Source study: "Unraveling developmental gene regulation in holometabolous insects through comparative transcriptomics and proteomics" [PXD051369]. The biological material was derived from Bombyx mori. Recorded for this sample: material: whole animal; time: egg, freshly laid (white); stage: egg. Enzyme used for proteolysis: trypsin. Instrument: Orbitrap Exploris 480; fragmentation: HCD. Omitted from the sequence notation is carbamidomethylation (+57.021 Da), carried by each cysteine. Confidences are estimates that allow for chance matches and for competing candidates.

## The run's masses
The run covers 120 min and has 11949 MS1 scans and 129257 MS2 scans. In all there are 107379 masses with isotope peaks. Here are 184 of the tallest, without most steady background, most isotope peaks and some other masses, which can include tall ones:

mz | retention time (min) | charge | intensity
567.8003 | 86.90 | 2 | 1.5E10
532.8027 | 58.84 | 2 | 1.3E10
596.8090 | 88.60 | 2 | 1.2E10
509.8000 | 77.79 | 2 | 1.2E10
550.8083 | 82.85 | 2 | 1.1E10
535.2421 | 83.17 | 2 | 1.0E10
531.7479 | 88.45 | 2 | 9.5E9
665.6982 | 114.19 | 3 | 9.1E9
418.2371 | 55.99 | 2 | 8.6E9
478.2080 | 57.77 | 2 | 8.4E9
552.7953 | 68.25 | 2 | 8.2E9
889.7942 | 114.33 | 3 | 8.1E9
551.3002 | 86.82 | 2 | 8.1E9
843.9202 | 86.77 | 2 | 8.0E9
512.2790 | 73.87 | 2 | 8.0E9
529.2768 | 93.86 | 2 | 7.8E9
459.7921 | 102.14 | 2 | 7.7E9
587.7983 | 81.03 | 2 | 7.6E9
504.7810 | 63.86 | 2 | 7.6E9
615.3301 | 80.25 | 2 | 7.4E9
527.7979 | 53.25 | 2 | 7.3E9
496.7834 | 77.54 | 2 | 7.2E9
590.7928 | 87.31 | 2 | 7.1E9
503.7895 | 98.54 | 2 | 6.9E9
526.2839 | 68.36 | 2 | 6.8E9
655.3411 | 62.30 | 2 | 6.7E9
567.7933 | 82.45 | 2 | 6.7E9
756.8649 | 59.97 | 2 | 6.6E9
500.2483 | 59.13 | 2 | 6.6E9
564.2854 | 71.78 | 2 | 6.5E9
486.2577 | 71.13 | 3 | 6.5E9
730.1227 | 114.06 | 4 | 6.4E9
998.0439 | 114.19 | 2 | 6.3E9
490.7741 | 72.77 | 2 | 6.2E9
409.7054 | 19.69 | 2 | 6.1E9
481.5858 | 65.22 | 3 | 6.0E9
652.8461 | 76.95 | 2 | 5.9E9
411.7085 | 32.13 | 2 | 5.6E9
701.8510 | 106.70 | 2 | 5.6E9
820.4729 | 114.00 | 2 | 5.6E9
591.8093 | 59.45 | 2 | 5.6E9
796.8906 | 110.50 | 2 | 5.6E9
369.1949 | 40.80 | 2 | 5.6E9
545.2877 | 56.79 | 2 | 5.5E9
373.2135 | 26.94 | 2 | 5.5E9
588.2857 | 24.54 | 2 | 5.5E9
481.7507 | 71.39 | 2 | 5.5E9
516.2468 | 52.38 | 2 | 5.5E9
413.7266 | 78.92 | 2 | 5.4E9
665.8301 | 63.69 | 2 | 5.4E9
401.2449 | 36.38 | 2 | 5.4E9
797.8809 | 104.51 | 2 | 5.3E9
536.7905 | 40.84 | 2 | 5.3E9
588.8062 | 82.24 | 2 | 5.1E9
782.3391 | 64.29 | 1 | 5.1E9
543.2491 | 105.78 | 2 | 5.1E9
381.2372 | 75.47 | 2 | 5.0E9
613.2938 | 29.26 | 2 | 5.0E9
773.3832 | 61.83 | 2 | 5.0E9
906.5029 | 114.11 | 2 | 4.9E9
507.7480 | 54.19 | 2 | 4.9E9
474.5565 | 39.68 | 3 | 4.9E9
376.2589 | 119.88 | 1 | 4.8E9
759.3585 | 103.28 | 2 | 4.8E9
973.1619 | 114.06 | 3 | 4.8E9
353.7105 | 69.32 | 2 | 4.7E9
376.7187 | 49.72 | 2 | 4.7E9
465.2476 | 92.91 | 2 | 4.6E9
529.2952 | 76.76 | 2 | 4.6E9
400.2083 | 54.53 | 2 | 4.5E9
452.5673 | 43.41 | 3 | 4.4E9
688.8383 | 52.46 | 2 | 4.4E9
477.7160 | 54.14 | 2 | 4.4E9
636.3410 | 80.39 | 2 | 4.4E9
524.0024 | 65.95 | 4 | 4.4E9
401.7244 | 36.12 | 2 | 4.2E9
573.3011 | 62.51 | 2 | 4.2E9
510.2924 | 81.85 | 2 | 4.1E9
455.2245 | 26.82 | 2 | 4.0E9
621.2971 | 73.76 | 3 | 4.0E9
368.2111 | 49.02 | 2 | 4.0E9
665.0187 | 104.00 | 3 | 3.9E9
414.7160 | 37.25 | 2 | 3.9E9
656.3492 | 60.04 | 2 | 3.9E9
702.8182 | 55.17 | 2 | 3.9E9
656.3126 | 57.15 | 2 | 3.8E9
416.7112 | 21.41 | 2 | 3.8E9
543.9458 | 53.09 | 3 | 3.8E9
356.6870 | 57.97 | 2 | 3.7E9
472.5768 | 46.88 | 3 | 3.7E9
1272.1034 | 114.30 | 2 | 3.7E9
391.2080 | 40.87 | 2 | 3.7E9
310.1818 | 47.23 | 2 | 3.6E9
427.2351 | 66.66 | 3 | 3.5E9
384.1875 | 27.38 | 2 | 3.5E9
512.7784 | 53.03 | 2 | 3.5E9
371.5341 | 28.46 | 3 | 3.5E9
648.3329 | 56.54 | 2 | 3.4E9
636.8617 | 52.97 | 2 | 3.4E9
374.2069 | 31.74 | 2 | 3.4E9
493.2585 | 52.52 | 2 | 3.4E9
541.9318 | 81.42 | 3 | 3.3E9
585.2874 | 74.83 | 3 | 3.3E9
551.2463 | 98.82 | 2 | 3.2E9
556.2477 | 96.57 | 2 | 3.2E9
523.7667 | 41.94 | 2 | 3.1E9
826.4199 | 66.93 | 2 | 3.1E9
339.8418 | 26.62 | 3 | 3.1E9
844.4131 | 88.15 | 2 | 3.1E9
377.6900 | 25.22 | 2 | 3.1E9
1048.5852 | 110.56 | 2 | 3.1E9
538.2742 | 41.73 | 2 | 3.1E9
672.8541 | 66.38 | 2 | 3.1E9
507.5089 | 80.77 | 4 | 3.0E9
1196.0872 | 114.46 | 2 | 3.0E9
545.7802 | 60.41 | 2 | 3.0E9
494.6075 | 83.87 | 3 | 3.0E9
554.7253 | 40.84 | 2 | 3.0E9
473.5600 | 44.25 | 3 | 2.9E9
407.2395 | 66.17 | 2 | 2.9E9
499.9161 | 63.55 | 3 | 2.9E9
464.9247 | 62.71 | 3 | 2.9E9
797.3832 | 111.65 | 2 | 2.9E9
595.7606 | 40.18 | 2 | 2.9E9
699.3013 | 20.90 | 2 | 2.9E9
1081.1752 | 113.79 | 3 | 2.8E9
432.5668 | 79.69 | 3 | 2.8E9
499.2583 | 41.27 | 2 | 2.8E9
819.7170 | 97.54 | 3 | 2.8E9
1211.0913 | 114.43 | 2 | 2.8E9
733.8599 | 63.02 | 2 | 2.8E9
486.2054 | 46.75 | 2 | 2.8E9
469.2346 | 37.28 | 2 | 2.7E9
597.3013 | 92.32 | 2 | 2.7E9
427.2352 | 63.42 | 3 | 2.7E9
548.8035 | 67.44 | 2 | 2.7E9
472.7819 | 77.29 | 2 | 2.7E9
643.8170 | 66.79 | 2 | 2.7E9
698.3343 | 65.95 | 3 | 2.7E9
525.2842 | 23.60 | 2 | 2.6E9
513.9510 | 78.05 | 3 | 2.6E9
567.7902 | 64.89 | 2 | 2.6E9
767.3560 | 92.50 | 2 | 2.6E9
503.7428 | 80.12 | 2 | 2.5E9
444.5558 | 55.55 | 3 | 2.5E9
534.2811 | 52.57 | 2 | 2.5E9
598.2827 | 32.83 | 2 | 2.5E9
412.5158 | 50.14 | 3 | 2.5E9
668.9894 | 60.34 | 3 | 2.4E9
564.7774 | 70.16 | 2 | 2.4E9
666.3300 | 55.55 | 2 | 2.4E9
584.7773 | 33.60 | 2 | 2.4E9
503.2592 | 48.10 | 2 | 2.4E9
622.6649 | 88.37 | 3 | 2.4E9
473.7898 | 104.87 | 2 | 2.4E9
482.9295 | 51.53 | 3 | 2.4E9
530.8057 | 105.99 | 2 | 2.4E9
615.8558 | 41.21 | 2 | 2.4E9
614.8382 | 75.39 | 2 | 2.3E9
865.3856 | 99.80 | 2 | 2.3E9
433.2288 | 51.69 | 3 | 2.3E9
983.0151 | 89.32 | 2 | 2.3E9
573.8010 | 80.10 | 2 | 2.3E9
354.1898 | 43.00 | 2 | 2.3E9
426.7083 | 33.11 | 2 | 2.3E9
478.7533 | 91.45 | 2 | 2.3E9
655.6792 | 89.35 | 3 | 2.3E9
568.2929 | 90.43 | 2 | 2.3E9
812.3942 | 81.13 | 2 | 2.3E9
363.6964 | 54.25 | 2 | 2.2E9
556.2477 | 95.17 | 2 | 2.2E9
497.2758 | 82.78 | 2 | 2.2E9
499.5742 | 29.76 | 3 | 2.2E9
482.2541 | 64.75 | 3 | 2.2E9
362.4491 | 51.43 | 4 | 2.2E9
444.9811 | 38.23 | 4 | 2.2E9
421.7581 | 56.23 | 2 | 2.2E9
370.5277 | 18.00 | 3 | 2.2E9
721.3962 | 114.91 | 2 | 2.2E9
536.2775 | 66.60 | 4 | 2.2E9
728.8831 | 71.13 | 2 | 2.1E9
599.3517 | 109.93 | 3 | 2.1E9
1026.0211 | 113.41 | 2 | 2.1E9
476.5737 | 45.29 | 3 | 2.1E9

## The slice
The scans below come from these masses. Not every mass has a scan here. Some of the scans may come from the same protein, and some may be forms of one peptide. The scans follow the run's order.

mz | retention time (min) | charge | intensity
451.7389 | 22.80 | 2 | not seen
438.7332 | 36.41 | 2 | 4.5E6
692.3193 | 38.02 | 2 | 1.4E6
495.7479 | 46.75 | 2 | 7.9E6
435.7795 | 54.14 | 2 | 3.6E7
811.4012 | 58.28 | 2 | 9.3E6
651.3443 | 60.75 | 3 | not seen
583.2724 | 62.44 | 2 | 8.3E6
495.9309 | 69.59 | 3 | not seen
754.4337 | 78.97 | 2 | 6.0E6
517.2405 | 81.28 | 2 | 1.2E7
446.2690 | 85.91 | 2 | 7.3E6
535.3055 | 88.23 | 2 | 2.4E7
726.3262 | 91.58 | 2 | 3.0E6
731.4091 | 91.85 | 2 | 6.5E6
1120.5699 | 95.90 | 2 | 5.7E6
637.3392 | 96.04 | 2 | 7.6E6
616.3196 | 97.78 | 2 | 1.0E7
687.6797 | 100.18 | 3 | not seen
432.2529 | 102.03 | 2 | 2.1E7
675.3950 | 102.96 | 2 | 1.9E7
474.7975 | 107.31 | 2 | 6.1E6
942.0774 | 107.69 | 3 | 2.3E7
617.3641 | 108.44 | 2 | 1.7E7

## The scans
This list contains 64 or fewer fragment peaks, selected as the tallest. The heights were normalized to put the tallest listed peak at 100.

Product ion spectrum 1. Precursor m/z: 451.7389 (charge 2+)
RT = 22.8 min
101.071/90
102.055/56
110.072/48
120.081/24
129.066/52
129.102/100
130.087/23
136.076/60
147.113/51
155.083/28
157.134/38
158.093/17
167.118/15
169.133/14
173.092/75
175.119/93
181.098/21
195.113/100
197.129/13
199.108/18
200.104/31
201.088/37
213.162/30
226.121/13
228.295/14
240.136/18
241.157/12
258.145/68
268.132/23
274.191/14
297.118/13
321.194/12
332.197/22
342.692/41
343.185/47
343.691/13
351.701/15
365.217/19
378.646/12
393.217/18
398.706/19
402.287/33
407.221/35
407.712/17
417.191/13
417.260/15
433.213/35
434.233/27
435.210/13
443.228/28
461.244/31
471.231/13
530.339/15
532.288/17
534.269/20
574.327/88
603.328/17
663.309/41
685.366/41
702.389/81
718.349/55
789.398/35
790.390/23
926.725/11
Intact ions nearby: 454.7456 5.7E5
Labelled peaks: y(1) at 175.119, y(4) at 461.244, y(5) at 532.288, y(6) at 603.328, y(7) at 718.349, y(8) at 789.398, y(1)-NH3 at 158.093, b(2)-H2O at 167.118, a(2) at 157.134, p-NH3^2 at 443.228
Possible identities:
1. IADAATNAR | strong, 95%

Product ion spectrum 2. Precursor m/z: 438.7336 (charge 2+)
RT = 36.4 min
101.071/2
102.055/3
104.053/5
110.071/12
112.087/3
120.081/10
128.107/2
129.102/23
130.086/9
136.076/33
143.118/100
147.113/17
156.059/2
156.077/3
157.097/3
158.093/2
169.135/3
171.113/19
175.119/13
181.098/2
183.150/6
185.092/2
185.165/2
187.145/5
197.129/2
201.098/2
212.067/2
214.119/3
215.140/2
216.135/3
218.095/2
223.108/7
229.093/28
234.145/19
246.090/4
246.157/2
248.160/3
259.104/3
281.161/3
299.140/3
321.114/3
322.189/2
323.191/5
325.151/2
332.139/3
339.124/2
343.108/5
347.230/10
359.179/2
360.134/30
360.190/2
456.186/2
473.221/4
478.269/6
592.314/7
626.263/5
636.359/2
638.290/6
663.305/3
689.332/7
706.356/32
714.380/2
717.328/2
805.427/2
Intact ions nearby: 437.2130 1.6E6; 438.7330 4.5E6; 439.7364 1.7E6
Labelled peaks: y(1) at 147.113, y(2) at 234.145, y(3) at 347.230, y(4) at 478.269, y(5) at 592.314, y(6) at 706.356, y(7) at 805.427, b(2) at 171.113, y(1)-H2O at 129.102, y(1)-NH3 at 130.086, y(2)-H2O at 216.135, y(6)-NH3 at 689.332, a(2) at 143.118, internal NN-CO at 201.098, internal VN at 214.119, internal NM-CO at 218.095, internal NN at 229.093, internal NM at 246.090, internal NNM at 360.134, internal NNMI at 473.221, Imm-M at 104.053
Possible identities:
1. AVNNMISK | very strong, 99%

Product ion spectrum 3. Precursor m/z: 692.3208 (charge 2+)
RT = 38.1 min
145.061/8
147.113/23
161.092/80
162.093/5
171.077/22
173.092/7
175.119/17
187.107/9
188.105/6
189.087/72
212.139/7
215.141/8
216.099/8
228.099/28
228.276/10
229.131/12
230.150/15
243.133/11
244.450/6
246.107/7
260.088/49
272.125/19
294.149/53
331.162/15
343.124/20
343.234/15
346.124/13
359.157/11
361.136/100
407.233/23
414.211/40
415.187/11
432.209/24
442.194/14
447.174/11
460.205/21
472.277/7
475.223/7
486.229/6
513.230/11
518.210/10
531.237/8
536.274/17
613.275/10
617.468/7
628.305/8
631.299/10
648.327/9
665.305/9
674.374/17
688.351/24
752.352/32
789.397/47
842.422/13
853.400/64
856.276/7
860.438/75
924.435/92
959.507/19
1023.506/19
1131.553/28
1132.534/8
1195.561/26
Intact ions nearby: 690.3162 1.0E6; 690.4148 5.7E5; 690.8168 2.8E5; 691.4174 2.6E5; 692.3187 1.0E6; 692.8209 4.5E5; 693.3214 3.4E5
Labelled peaks: y(1) at 147.113, y(2) at 294.149, y(3) at 407.233, y(4) at 536.274, y(6) at 752.352, y(7) at 853.400, y(8) at 924.435, y(9) at 1023.506, y(11) at 1195.561, b(2) at 189.087, b(3) at 246.107, b(4) at 361.136, b(5) at 460.205, b(6) at 531.237, y(2)-CH4SO at 230.150, y(3)-CH4SO at 343.234, y(4)-CH4SO at 472.277, y(6)-CH4SO at 688.351, y(7)-CH4SO at 789.397, y(8)-CH4SO at 860.438, y(9)-CH4SO at 959.507, y(11)-CH4SO at 1131.553, b(2)-H2O at 171.077, b(3)-H2O at 228.099, b(4)-H2O at 343.124, b(5)-H2O at 442.194, b(6)-H2O at 513.230, a(2) at 161.092, a(5) at 432.209, internal SG at 145.061, internal AT at 173.092, internal EI-CO at 215.141, internal EI at 243.133, internal SGD at 260.088, internal GDV at 272.125, internal SEE at 346.124, internal SGDV at 359.157, internal TSEE at 447.174, a(2) M+1 at 162.093
Possible identities:
1. TSGDVATSEEIM(ox)K | very strong, 99%

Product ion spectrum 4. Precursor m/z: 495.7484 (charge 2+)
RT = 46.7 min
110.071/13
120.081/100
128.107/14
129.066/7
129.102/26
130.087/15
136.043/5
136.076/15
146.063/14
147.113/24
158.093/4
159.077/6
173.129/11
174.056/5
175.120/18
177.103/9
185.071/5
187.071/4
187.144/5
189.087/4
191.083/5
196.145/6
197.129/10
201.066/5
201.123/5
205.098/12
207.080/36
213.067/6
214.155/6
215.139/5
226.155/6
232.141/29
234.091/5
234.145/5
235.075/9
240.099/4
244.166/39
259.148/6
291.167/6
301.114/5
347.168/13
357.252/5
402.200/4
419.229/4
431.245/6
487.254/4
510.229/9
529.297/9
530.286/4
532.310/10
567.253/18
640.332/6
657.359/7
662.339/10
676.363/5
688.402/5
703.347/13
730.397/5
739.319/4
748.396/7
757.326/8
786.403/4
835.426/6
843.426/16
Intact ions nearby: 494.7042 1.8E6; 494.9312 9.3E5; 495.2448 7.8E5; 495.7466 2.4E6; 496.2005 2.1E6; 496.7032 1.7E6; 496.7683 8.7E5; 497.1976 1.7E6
Labelled peaks: y(1) at 147.113, y(2) at 244.166, y(3) at 357.252, y(5) at 529.297, y(6) at 657.359, y(7) at 786.403, y(8) at 843.426, b(2) at 205.098, y(1)-H2O at 129.102, y(1)-NH3 at 130.087, y(2)-H2O at 226.155, y(6)-NH3 at 640.332, a(2) at 177.103, internal QGD at 301.114, Imm-F at 120.081
Possible identities:
1. FGEQGDIPK | very strong, 99%

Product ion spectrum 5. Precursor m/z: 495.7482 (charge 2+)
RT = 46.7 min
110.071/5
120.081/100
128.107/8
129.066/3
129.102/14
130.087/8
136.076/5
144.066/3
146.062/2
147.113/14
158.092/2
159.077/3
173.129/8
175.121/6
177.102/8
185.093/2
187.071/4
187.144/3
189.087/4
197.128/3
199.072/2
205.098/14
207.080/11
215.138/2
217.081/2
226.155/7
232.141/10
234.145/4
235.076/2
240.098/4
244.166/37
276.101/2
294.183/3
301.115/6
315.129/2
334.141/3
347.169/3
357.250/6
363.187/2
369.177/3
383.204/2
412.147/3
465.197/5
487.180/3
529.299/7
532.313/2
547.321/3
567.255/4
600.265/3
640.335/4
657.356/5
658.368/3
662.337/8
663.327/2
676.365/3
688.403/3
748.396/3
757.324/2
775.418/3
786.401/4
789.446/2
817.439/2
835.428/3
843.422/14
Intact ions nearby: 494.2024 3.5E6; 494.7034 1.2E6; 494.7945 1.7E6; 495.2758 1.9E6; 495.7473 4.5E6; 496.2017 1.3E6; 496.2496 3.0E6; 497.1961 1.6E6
The same precursor as scan 4 and at about the same time. Recurring here: scan 4's b(2), y(1), y(2), y(3), y(5), y(6), y(7) and y(8).
Labelled peaks: y(1) at 147.113, y(2) at 244.166, y(3) at 357.250, y(5) at 529.299, y(6) at 657.356, y(7) at 786.401, y(8) at 843.422, b(2) at 205.098, b(3) at 334.141, y(1)-H2O at 129.102, y(1)-NH3 at 130.087, y(2)-H2O at 226.155, y(6)-NH3 at 640.335, a(2) at 177.102, internal GE-CO at 159.077, internal GE at 187.071, internal QGD at 301.115, internal GEQ at 315.129, Imm-F at 120.081
Possible identities:
1. FGEQGDIPK | very strong, 99%

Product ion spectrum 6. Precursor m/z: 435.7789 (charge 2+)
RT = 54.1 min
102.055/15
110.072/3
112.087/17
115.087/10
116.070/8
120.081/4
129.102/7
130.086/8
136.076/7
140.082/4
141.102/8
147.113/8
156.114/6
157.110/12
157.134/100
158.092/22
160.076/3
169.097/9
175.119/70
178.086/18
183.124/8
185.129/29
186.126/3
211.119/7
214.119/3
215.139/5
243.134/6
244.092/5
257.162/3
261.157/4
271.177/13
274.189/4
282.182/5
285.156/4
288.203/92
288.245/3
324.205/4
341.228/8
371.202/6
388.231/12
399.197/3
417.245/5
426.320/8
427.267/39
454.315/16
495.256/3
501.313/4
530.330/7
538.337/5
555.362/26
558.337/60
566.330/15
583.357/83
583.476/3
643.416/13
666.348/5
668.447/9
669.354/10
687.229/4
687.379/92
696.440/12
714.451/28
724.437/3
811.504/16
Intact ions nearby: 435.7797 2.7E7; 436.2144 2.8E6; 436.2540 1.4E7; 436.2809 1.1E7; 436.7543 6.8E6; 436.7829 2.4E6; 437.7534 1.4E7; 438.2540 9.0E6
Labelled peaks: y(1) at 175.119, y(2) at 288.203, y(3) at 417.245, y(4) at 530.330, y(5) at 643.416, y(6) at 714.451, b(3) at 341.228, b(4) at 454.315, b(5) at 583.357, b(6) at 696.440, y(1)-H2O at 157.110, y(1)-NH3 at 158.092, y(2)-NH3 at 271.177, b(2)-NH3 at 211.119, b(3)-NH3 at 324.205, b(5)-NH3 at 566.330, a(4) at 426.320, a(5) at 555.362, a(6) at 668.447, p-NH3^2 at 427.267, internal AL-CO at 157.134, internal AL at 185.129, internal IE-CO at 215.139, internal IE at 243.134, Imm-E at 102.055, Imm-R-NH3 at 112.087
Possible identities:
1. RALIELR | strong, 95%

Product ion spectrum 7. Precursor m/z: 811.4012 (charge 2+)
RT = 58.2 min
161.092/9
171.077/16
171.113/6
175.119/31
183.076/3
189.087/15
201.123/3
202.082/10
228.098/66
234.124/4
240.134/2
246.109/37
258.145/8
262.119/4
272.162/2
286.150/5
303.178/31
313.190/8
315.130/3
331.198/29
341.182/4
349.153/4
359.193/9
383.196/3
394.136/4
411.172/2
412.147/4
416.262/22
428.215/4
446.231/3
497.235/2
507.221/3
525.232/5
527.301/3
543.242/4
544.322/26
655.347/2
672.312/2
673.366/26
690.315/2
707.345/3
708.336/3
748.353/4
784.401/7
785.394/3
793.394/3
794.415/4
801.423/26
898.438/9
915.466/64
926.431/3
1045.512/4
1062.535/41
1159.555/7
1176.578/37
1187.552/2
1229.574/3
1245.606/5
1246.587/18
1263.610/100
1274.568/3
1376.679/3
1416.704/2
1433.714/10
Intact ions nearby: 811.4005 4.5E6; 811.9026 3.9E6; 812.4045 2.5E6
Labelled peaks: y(1) at 175.119, y(2) at 303.178, y(3) at 416.262, y(4) at 544.322, y(5) at 673.366, y(6) at 801.423, y(7) at 915.466, y(8) at 1062.535, y(9) at 1176.578, y(10) at 1263.610, b(2) at 201.123, b(3) at 258.145, b(4) at 359.193, y(2)-NH3 at 286.150, y(5)-H2O at 655.347, y(6)-NH3 at 784.401, y(7)-NH3 at 898.438, y(8)-NH3 at 1045.512, y(9)-NH3 at 1159.555, y(10)-H2O at 1245.606, y(10)-NH3 at 1246.587, b(3)-H2O at 240.134, b(4)-H2O at 341.182, b(5)-H2O at 428.215, b(6)-NH3 at 543.242, b(7)-NH3 at 690.315, a(4) at 331.198, internal TS-CO at 161.092, internal TS-H2O at 171.077, internal IG at 171.113, internal TS at 189.087, internal SN at 202.082, internal GTS-H2O at 228.098, internal NF-CO at 234.124, internal GTS at 246.109, internal NF at 262.119, internal IGT at 272.162, internal SNF at 349.153
Possible identities:
1. SIGTSNFNQEQIQR | moderate, 75%

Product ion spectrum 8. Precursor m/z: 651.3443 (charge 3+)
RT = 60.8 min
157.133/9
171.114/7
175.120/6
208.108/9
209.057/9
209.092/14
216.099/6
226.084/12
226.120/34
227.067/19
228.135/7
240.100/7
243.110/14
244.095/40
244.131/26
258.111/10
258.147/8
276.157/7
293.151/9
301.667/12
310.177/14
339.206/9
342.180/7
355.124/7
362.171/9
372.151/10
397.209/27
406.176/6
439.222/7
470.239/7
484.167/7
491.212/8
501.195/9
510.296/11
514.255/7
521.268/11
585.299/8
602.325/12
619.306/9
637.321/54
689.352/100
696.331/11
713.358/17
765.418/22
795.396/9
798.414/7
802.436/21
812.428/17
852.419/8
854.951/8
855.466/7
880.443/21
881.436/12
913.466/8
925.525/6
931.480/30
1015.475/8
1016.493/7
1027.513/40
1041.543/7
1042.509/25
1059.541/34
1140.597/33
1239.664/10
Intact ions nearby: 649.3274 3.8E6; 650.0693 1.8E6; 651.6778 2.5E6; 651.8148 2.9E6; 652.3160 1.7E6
Labelled peaks: y(2) at 276.157, y(3) at 439.222, y(5) at 637.321, y(6) at 765.418, y(7) at 880.443, y(8) at 1027.513, y(8)^2 at 514.255, y(9) at 1140.597, y(10) at 1239.664, y(13)^2 at 798.414, y(14)^2 at 854.951, b(2) at 244.131, b(5) at 585.299, b(5)^2 at 293.151, b(6) at 713.358, b(7) at 812.428, b(8) at 925.525, y(2)-H2O at 258.147, y(5)-H2O at 619.306, b(2)-H2O at 226.120, b(3)-H2O at 339.206, b(6)-NH3 at 696.331, b(7)-NH3 at 795.396, internal LNN at 342.180, internal PTY at 362.171, internal LNNQ at 470.239, internal PTYE at 491.212
Possible identities:
1. DKLNNQVLFDKPTYEK | very strong, 99%

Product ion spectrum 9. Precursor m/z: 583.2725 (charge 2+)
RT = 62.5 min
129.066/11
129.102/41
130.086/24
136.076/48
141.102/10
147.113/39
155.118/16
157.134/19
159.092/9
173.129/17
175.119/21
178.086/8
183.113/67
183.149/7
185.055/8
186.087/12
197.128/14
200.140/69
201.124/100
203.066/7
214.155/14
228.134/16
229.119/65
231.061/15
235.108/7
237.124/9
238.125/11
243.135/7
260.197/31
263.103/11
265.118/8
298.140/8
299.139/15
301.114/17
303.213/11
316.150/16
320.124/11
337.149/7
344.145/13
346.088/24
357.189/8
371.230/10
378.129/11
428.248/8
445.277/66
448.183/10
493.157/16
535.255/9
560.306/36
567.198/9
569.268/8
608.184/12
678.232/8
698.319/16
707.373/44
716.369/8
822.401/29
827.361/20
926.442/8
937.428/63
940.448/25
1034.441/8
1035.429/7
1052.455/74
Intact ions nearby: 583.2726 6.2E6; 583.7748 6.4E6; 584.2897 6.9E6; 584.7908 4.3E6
Labelled peaks: y(1) at 147.113, y(2) at 260.197, y(4) at 445.277, y(5) at 560.306, y(6) at 707.373, y(7) at 822.401, y(8) at 937.428, y(9) at 1052.455, b(2) at 229.119, b(3) at 344.145, y(1)-H2O at 129.102, y(1)-NH3 at 130.086, y(3)-NH3 at 371.230, y(4)-NH3 at 428.248, y(9)-H2O at 1034.441, y(9)-NH3 at 1035.429, a(2) at 201.124, a(3) at 316.150, internal GQ at 186.087, internal DD-CO at 203.066, internal DD at 231.061, internal DF-CO at 235.108, internal DF at 263.103, internal DGQ at 301.114, internal FDG at 320.124, internal DDD at 346.088, internal DDF at 378.129, internal FDGQ at 448.183, internal DDDF at 493.157
Possible identities:
1. LDDDFDGQLK | very strong, 99%

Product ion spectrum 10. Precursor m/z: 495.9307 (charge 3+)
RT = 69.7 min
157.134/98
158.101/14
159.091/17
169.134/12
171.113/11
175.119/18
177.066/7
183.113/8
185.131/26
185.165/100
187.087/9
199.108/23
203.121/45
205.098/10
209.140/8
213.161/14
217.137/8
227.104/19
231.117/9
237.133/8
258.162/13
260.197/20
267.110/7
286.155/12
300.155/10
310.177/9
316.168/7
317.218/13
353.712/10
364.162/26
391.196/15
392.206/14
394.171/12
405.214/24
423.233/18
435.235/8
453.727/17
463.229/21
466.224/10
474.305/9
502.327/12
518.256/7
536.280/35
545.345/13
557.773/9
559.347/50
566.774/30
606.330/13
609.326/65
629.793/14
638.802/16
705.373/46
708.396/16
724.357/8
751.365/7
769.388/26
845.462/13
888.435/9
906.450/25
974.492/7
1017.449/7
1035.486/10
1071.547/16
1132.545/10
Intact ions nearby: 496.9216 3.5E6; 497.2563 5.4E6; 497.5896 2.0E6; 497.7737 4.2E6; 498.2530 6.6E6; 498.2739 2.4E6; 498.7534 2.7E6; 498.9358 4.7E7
Labelled peaks: y(2) at 310.177, y(5) at 609.326, y(6) at 708.396, y(7) at 845.462, y(7)^2 at 423.233, y(8) at 974.492, y(9) at 1071.547, y(9)^2 at 536.280, b(2) at 185.131, b(3) at 316.168, a(2) at 157.134, internal PTT at 300.155, internal PEH at 364.162, internal HVPT at 435.235, internal VPEH at 463.229
Possible identities:
1. ALMVPEHVPTTYK | very strong, 99%

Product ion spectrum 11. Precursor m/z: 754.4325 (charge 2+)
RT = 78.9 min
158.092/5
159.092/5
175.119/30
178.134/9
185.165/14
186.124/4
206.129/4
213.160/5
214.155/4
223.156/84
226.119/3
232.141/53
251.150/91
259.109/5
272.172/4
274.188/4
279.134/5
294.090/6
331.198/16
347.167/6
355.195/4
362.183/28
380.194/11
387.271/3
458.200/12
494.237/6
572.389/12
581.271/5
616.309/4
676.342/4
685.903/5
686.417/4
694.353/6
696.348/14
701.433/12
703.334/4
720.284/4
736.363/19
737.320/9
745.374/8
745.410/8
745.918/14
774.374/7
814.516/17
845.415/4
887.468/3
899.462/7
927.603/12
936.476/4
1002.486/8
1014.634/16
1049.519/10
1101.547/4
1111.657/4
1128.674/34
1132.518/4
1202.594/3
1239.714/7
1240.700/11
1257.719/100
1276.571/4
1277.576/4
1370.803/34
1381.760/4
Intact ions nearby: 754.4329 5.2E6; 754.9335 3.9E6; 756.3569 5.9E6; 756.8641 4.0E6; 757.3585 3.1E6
Labelled peaks: none
Possible identities: no confident match

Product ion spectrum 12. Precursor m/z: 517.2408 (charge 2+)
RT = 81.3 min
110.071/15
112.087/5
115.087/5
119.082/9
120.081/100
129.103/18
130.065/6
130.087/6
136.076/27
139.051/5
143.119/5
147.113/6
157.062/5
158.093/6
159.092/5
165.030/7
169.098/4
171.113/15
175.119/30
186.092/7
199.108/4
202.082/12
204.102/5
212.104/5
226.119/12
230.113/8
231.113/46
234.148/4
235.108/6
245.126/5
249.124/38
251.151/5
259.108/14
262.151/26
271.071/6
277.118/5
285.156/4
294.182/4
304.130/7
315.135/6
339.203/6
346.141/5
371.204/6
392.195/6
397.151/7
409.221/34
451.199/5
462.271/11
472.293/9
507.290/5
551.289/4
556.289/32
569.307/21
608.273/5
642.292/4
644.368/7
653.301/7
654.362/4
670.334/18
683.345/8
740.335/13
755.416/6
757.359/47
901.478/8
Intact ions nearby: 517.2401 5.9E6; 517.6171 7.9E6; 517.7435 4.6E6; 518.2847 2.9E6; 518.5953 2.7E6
Labelled peaks: y(1) at 175.119, y(2) at 262.151, y(3) at 409.221, y(4) at 556.289, y(5) at 670.334, y(6) at 757.359, b(2) at 277.118, y(1)-NH3 at 158.093, y(2)-NH3 at 245.126, y(3)-NH3 at 392.195, y(5)-NH3 at 653.301, y(6)-NH3 at 740.335, b(2)-H2O at 259.108, b(3)-H2O at 346.141, a(2) at 249.124, internal SN at 202.082, internal FS at 235.108, Imm-R-NH3 at 112.087, Imm-F at 120.081
Possible identities:
1. EFSNFFSR | very strong, 99%

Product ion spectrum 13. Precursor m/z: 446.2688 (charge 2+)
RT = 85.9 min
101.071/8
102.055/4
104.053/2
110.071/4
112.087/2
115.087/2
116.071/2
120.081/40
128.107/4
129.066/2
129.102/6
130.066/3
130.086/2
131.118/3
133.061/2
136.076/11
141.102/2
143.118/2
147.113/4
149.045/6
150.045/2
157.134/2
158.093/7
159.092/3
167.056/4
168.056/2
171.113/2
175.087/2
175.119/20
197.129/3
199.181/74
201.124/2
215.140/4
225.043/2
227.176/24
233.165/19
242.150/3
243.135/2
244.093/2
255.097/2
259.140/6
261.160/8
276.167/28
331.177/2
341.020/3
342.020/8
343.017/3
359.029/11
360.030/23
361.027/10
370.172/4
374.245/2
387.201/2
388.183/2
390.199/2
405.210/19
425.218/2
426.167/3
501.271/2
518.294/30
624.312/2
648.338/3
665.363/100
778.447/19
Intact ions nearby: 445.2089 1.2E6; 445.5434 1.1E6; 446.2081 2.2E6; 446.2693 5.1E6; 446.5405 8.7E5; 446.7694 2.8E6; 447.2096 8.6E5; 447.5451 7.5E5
Labelled peaks: y(1) at 175.119, y(2) at 276.167, y(3) at 405.210, y(4) at 518.294, y(5) at 665.363, y(6) at 778.447, b(2) at 227.176, b(3) at 374.245, y(1)-NH3 at 158.093, y(2)-NH3 at 259.140, y(3)-H2O at 387.201, y(3)-NH3 at 388.183, y(4)-NH3 at 501.271, y(5)-NH3 at 648.338, a(2) at 199.181, internal IE-CO at 215.140, internal LF-CO at 233.165, internal IE at 243.135, internal LF at 261.160, Imm-E at 102.055, Imm-R-NH3 at 112.087, Imm-F at 120.081
Possible identities:
1. LLFIETR | very strong, 99%

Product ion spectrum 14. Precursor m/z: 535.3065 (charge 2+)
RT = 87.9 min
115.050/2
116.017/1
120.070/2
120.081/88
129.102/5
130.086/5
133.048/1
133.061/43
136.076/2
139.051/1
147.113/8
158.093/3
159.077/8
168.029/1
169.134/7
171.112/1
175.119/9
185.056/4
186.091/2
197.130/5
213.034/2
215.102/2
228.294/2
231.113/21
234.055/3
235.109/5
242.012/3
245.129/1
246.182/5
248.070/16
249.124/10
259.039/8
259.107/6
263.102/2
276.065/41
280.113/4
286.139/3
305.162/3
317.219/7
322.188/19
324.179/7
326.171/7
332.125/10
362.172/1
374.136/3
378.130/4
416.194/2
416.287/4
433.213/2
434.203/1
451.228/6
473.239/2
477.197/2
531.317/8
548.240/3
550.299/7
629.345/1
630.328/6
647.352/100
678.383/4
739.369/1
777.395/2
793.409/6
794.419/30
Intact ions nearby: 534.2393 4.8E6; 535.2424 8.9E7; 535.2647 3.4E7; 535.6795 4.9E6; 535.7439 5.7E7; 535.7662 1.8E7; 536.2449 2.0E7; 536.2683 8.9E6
Labelled peaks: none
Possible identities: unknown
Several fragments fit a peptide of similar m/z: EFDFDVAVK, charge 2, m/z 535.26; its peaks: y(1) at 147.113, y(2) at 246.182, y(3) at 317.219, y(4) at 416.287, y(5) at 531.317, y(6) at 678.383, y(7) at 793.409

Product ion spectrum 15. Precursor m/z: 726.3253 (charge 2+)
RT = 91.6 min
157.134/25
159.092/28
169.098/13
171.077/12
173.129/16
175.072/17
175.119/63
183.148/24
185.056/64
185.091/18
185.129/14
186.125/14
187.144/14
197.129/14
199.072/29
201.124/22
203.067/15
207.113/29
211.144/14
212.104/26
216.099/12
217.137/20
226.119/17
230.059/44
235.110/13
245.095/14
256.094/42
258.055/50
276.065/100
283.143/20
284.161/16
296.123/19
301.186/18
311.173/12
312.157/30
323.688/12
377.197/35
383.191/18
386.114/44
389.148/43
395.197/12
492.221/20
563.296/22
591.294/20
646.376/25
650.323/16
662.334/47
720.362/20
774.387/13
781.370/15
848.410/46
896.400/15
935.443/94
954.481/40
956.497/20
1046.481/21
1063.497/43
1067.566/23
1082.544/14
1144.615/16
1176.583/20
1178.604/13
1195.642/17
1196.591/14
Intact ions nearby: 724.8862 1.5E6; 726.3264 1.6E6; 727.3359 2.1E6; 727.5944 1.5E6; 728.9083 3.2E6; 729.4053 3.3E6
Labelled peaks: y(1) at 175.119, y(3) at 377.197, y(4) at 492.221, y(5) at 591.294, y(6) at 662.334, y(7) at 848.410, y(8) at 935.443, y(9) at 1063.497, y(10) at 1176.583, b(2) at 276.065, b(3) at 389.148, y(9)-NH3 at 1046.481, b(2)-H2O at 258.055, Imm-W at 159.092
Possible identities:
1. CDLQSWAVDMAR | very strong, 99%

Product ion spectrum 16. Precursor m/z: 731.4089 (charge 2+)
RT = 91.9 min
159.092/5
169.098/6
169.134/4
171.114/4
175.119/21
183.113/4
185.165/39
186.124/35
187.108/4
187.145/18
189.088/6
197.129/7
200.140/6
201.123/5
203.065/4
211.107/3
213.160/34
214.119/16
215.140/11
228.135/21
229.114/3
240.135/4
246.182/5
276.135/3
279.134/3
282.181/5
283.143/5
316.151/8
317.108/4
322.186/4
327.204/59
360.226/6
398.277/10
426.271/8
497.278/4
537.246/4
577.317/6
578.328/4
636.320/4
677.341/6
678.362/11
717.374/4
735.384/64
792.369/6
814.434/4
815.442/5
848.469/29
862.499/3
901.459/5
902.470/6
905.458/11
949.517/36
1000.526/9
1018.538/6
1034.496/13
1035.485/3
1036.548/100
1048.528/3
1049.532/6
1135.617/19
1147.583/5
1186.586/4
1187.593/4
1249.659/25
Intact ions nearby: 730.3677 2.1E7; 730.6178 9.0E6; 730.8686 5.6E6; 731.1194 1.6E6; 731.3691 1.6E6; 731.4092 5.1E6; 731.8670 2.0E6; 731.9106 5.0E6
Labelled peaks: y(1) at 175.119, y(5) at 577.317, y(6) at 678.362, y(7) at 735.384, y(8) at 848.469, y(9) at 949.517, y(10) at 1036.548, y(11) at 1135.617, y(12) at 1249.659, b(2) at 213.160, b(3) at 327.204, b(4) at 426.271, y(7)-H2O at 717.374, y(10)-H2O at 1018.538, a(2) at 185.165, a(4) at 398.277, internal VS-H2O at 169.098, internal IG at 171.114, internal NV-CO at 186.124, internal VS at 187.108, internal ST at 189.088, internal LN-CO at 200.140, internal NV at 214.119, internal LN at 228.135
Possible identities:
1. VLNVSTIGTSAMLR | very strong, 99%
Likely also present: ITSNDEKFQVNIDVQHFSPDEINVK, charge 4, m/z 729.87; its peaks: b(2) at 215.140, y(2) at 246.182, y(3) at 360.226, y(7) at 814.434, y(8) at 901.459, y(9) at 1048.528

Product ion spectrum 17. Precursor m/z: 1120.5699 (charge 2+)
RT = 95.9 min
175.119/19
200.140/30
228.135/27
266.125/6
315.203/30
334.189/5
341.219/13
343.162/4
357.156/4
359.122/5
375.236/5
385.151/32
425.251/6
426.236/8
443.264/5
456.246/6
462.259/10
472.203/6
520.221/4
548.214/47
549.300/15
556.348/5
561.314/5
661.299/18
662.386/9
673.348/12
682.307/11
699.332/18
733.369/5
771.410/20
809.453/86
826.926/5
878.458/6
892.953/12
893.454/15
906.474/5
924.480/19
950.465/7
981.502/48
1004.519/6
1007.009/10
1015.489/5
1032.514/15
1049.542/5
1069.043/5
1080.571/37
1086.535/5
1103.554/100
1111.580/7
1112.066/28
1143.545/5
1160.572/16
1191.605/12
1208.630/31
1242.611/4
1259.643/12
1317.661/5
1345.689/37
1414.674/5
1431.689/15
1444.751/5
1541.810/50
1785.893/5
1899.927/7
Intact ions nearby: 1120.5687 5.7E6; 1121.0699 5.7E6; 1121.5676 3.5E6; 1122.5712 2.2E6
Labelled peaks: none
Possible identities: unassigned

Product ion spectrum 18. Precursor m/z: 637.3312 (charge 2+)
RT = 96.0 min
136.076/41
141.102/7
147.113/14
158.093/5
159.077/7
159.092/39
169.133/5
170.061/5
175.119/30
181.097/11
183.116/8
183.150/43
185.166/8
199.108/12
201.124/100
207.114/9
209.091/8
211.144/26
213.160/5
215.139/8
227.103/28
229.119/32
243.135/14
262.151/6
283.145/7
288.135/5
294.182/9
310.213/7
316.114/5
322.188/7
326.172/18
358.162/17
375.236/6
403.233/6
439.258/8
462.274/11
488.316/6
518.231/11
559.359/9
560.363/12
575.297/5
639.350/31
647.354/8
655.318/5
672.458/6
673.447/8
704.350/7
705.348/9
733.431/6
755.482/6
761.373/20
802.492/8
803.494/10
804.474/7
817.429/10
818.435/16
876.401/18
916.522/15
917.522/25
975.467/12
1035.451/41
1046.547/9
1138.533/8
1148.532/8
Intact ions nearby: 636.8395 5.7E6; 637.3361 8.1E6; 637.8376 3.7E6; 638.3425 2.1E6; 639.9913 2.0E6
Labelled peaks: y(1) at 147.113, y(5) at 575.297, y(6) at 704.350, y(7) at 817.429, b(2) at 229.119, b(3) at 358.162, a(2) at 201.124, internal EDA at 316.114
Possible identities:
1. DIEVIEDALEK | strong, 90%

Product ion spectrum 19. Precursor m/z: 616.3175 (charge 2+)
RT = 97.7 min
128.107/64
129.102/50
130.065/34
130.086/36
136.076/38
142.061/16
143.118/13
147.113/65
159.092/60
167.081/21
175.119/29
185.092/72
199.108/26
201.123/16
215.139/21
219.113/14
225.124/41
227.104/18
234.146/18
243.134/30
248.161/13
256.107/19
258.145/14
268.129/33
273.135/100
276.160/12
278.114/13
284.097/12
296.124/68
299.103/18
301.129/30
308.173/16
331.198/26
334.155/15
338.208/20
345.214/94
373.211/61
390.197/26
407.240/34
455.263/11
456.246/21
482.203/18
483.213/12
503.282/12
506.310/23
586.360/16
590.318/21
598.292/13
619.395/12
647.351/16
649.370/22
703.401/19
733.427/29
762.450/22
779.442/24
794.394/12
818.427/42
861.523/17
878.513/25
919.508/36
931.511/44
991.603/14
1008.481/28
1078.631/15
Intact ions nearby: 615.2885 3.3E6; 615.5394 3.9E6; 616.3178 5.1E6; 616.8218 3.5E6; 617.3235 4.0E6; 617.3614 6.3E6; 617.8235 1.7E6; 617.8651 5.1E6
Labelled peaks: y(1) at 147.113, y(2) at 276.160, y(3) at 390.197, y(4) at 503.282, y(5) at 590.318, y(6) at 703.401, y(7) at 818.427, y(8) at 931.511, b(2) at 301.129, y(1)-H2O at 129.102, y(1)-NH3 at 130.086, y(2)-H2O at 258.145, a(2) at 273.135, Imm-W at 159.092
Possible identities:
1. NWLDLSLNEK | very strong, 99%

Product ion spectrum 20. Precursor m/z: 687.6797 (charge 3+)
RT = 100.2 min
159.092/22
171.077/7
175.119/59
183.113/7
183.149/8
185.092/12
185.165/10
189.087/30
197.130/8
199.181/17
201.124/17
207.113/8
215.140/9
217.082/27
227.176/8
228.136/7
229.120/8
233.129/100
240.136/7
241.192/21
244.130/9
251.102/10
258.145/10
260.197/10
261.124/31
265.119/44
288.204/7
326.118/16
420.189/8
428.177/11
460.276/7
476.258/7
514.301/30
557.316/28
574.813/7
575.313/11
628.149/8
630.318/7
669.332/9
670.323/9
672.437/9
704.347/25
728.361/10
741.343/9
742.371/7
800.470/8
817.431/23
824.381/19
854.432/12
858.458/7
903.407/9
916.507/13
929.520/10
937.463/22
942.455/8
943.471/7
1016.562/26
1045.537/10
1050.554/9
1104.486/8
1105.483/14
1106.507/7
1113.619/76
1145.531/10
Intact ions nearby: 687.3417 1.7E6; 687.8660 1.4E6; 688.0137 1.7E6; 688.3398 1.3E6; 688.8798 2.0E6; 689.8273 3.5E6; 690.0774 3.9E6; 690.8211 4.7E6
Compared with scan 18, this peptide measures about 787.37 Da heavier. Shared peaks include scan 18's y(6) and y(7). Shifted by that mass: scan 18's b(3) to 1145.531 (b(11) here).
Labelled peaks: y(4) at 460.276, y(6) at 704.347, y(7) at 817.431, y(8) at 916.507, y(9) at 1045.537, y(16)^2 at 858.458, b(2) at 217.082, b(9) at 903.407, b(11) at 1145.531, y(2)-H2O at 258.145, a(2) at 189.087
Possible identities:
1. SEEGLSGKDIEVIEDALEK | very strong, 99%

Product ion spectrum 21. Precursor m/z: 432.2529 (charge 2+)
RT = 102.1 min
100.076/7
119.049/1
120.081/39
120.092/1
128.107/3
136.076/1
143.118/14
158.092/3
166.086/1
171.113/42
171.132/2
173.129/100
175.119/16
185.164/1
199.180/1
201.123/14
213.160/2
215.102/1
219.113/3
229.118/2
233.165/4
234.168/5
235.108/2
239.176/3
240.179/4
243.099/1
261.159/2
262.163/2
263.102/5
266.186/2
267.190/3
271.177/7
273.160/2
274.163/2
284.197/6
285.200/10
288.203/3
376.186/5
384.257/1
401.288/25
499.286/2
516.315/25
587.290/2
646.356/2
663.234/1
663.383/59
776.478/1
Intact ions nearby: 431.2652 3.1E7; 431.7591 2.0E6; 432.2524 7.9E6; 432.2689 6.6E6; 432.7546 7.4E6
Labelled peaks: y(1) at 175.119, y(2) at 288.203, y(3) at 401.288, y(4) at 516.315, y(5) at 663.383, b(2) at 201.123, y(1)-NH3 at 158.092, y(2)-NH3 at 271.177, y(3)-NH3 at 384.257, y(4)-NH3 at 499.286, y(5)-NH3 at 646.356, a(2) at 173.129, internal DI at 229.118, internal LF-CO at 233.165, internal FD-CO at 235.108, internal LF at 261.159, internal FD at 263.102, internal LFD at 376.186, Imm-F at 120.081
Possible identities:
1. SLFDIIR | very strong, 99%

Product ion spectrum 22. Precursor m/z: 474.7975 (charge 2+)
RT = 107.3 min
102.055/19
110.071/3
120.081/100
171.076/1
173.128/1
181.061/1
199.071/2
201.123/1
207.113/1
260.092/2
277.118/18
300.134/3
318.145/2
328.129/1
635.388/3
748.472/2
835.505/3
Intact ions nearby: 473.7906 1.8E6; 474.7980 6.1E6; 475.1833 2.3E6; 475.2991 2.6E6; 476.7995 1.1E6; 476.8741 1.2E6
Labelled peaks: y(5) at 635.388, y(6) at 748.472, y(7) at 835.505, b(2) at 201.123, a(2) at 173.128, Imm-F at 120.081
Possible identities:
1. ISISLLFR | strong, 90%

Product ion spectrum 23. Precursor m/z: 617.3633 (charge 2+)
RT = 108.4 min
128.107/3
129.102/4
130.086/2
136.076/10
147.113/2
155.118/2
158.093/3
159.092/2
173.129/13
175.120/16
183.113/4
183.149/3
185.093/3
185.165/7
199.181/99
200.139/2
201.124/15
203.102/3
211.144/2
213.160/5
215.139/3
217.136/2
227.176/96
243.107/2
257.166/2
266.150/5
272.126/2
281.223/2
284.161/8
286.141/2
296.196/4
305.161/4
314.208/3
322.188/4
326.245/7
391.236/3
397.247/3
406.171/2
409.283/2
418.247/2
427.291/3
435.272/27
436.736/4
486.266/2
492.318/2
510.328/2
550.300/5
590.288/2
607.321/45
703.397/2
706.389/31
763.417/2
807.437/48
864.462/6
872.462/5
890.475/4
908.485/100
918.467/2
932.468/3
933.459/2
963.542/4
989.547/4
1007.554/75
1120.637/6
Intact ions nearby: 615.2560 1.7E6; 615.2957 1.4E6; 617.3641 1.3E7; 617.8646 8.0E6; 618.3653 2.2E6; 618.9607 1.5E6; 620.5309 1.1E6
Labelled peaks: y(1) at 175.120, y(2) at 322.188, y(3) at 435.272, y(4) at 550.300, y(5) at 607.321, y(6) at 706.389, y(7) at 807.437, y(8) at 908.485, y(9) at 1007.554, y(10) at 1120.637, b(2) at 227.176, b(3) at 326.245, b(4) at 427.291, y(1)-NH3 at 158.093, y(2)-NH3 at 305.161, y(3)-NH3 at 418.247, y(5)-NH3 at 590.288, y(8)-H2O at 890.475, y(9)-H2O at 989.547, b(4)-H2O at 409.283, b(5)-H2O at 510.328, a(2) at 199.181, internal VT-CO at 173.129, internal VT-H2O at 183.113, internal TT-H2O at 185.093, internal LV-CO at 185.165, internal VT at 201.124, internal TT at 203.102, internal LV at 213.160, internal VGD at 272.126, internal GDL at 286.141, internal LVT-H2O at 296.196, internal LVT at 314.208
Possible identities:
1. LLVTTVGDLFR | very strong, 99%

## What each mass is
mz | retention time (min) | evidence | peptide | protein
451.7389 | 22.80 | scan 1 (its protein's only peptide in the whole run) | IADAATNAR | IMD domain-containing protein (A0A8R2M8A1) (rests on one peptide)
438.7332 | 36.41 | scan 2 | AVNNMISK | Letm1 RBD domain-containing protein (A0A8R2AQE0)
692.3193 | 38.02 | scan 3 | TSGDVATSEEIM(ox)K | Letm1 RBD domain-containing protein (A0A8R2AQE0)
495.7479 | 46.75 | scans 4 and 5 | FGEQGDIPK | Letm1 RBD domain-containing protein (A0A8R2AQE0)
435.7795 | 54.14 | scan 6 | RALIELR | RpS25
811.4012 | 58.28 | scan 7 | SIGTSNFNQEQIQR (uncertain) | -
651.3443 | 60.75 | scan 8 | DKLNNQVLFDKPTYEK | RpS25
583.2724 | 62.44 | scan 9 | LDDDFDGQLK | Letm1 RBD domain-containing protein (A0A8R2AQE0)
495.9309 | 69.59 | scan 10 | ALMVPEHVPTTYK | Letm1 RBD domain-containing protein (A0A8R2AQE0)
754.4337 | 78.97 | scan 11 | not assigned | -
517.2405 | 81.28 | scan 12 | EFSNFFSR | Letm1 RBD domain-containing protein (A0A8R2AQE0)
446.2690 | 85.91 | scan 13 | LLFIETR | Letm1 RBD domain-containing protein (A0A8R2AQE0)
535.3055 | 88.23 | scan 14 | not assigned | -
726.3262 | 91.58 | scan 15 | CDLQSWAVDMAR | Bras1
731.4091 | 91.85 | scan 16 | VLNVSTIGTSAMLR | Letm1 RBD domain-containing protein (A0A8R2AQE0)
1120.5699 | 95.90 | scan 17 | not assigned | -
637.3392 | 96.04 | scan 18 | DIEVIEDALEK | Letm1 RBD domain-containing protein (A0A8R2AQE0)
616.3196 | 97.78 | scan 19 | NWLDLSLNEK | Letm1 RBD domain-containing protein (A0A8R2AQE0)
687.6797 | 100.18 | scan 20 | SEEGLSGKDIEVIEDALEK | Letm1 RBD domain-containing protein (A0A8R2AQE0)
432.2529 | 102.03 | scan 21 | SLFDIIR | Letm1 RBD domain-containing protein (A0A8R2AQE0)
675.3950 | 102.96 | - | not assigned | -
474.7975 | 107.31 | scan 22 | ISISLLFR | Letm1 RBD domain-containing protein (A0A8R2AQE0)
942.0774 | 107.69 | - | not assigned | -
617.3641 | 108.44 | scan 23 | LLVTTVGDLFR | Letm1 RBD domain-containing protein (A0A8R2AQE0)

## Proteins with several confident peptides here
- Scans 2, 3, 4, 5, 9, 10, 12, 13, 16, 18, 19, 20, 21, 22 and 23: 14 peptides of Letm1 RBD domain-containing protein (A0A8R2AQE0). These scans cover residues 130-144, 158-168, 245-252, 255-267, 292-305, 360-369, 380-392, 493-511, 566-573, 638-647, 713-719 and 734-742 of its 759 residues.
- Scans 6 and 8: 2 peptides of 40S ribosomal protein S25 (RpS25, Q5UAL8). These scans cover residues 41-56 and 85-91 of its 119 residues.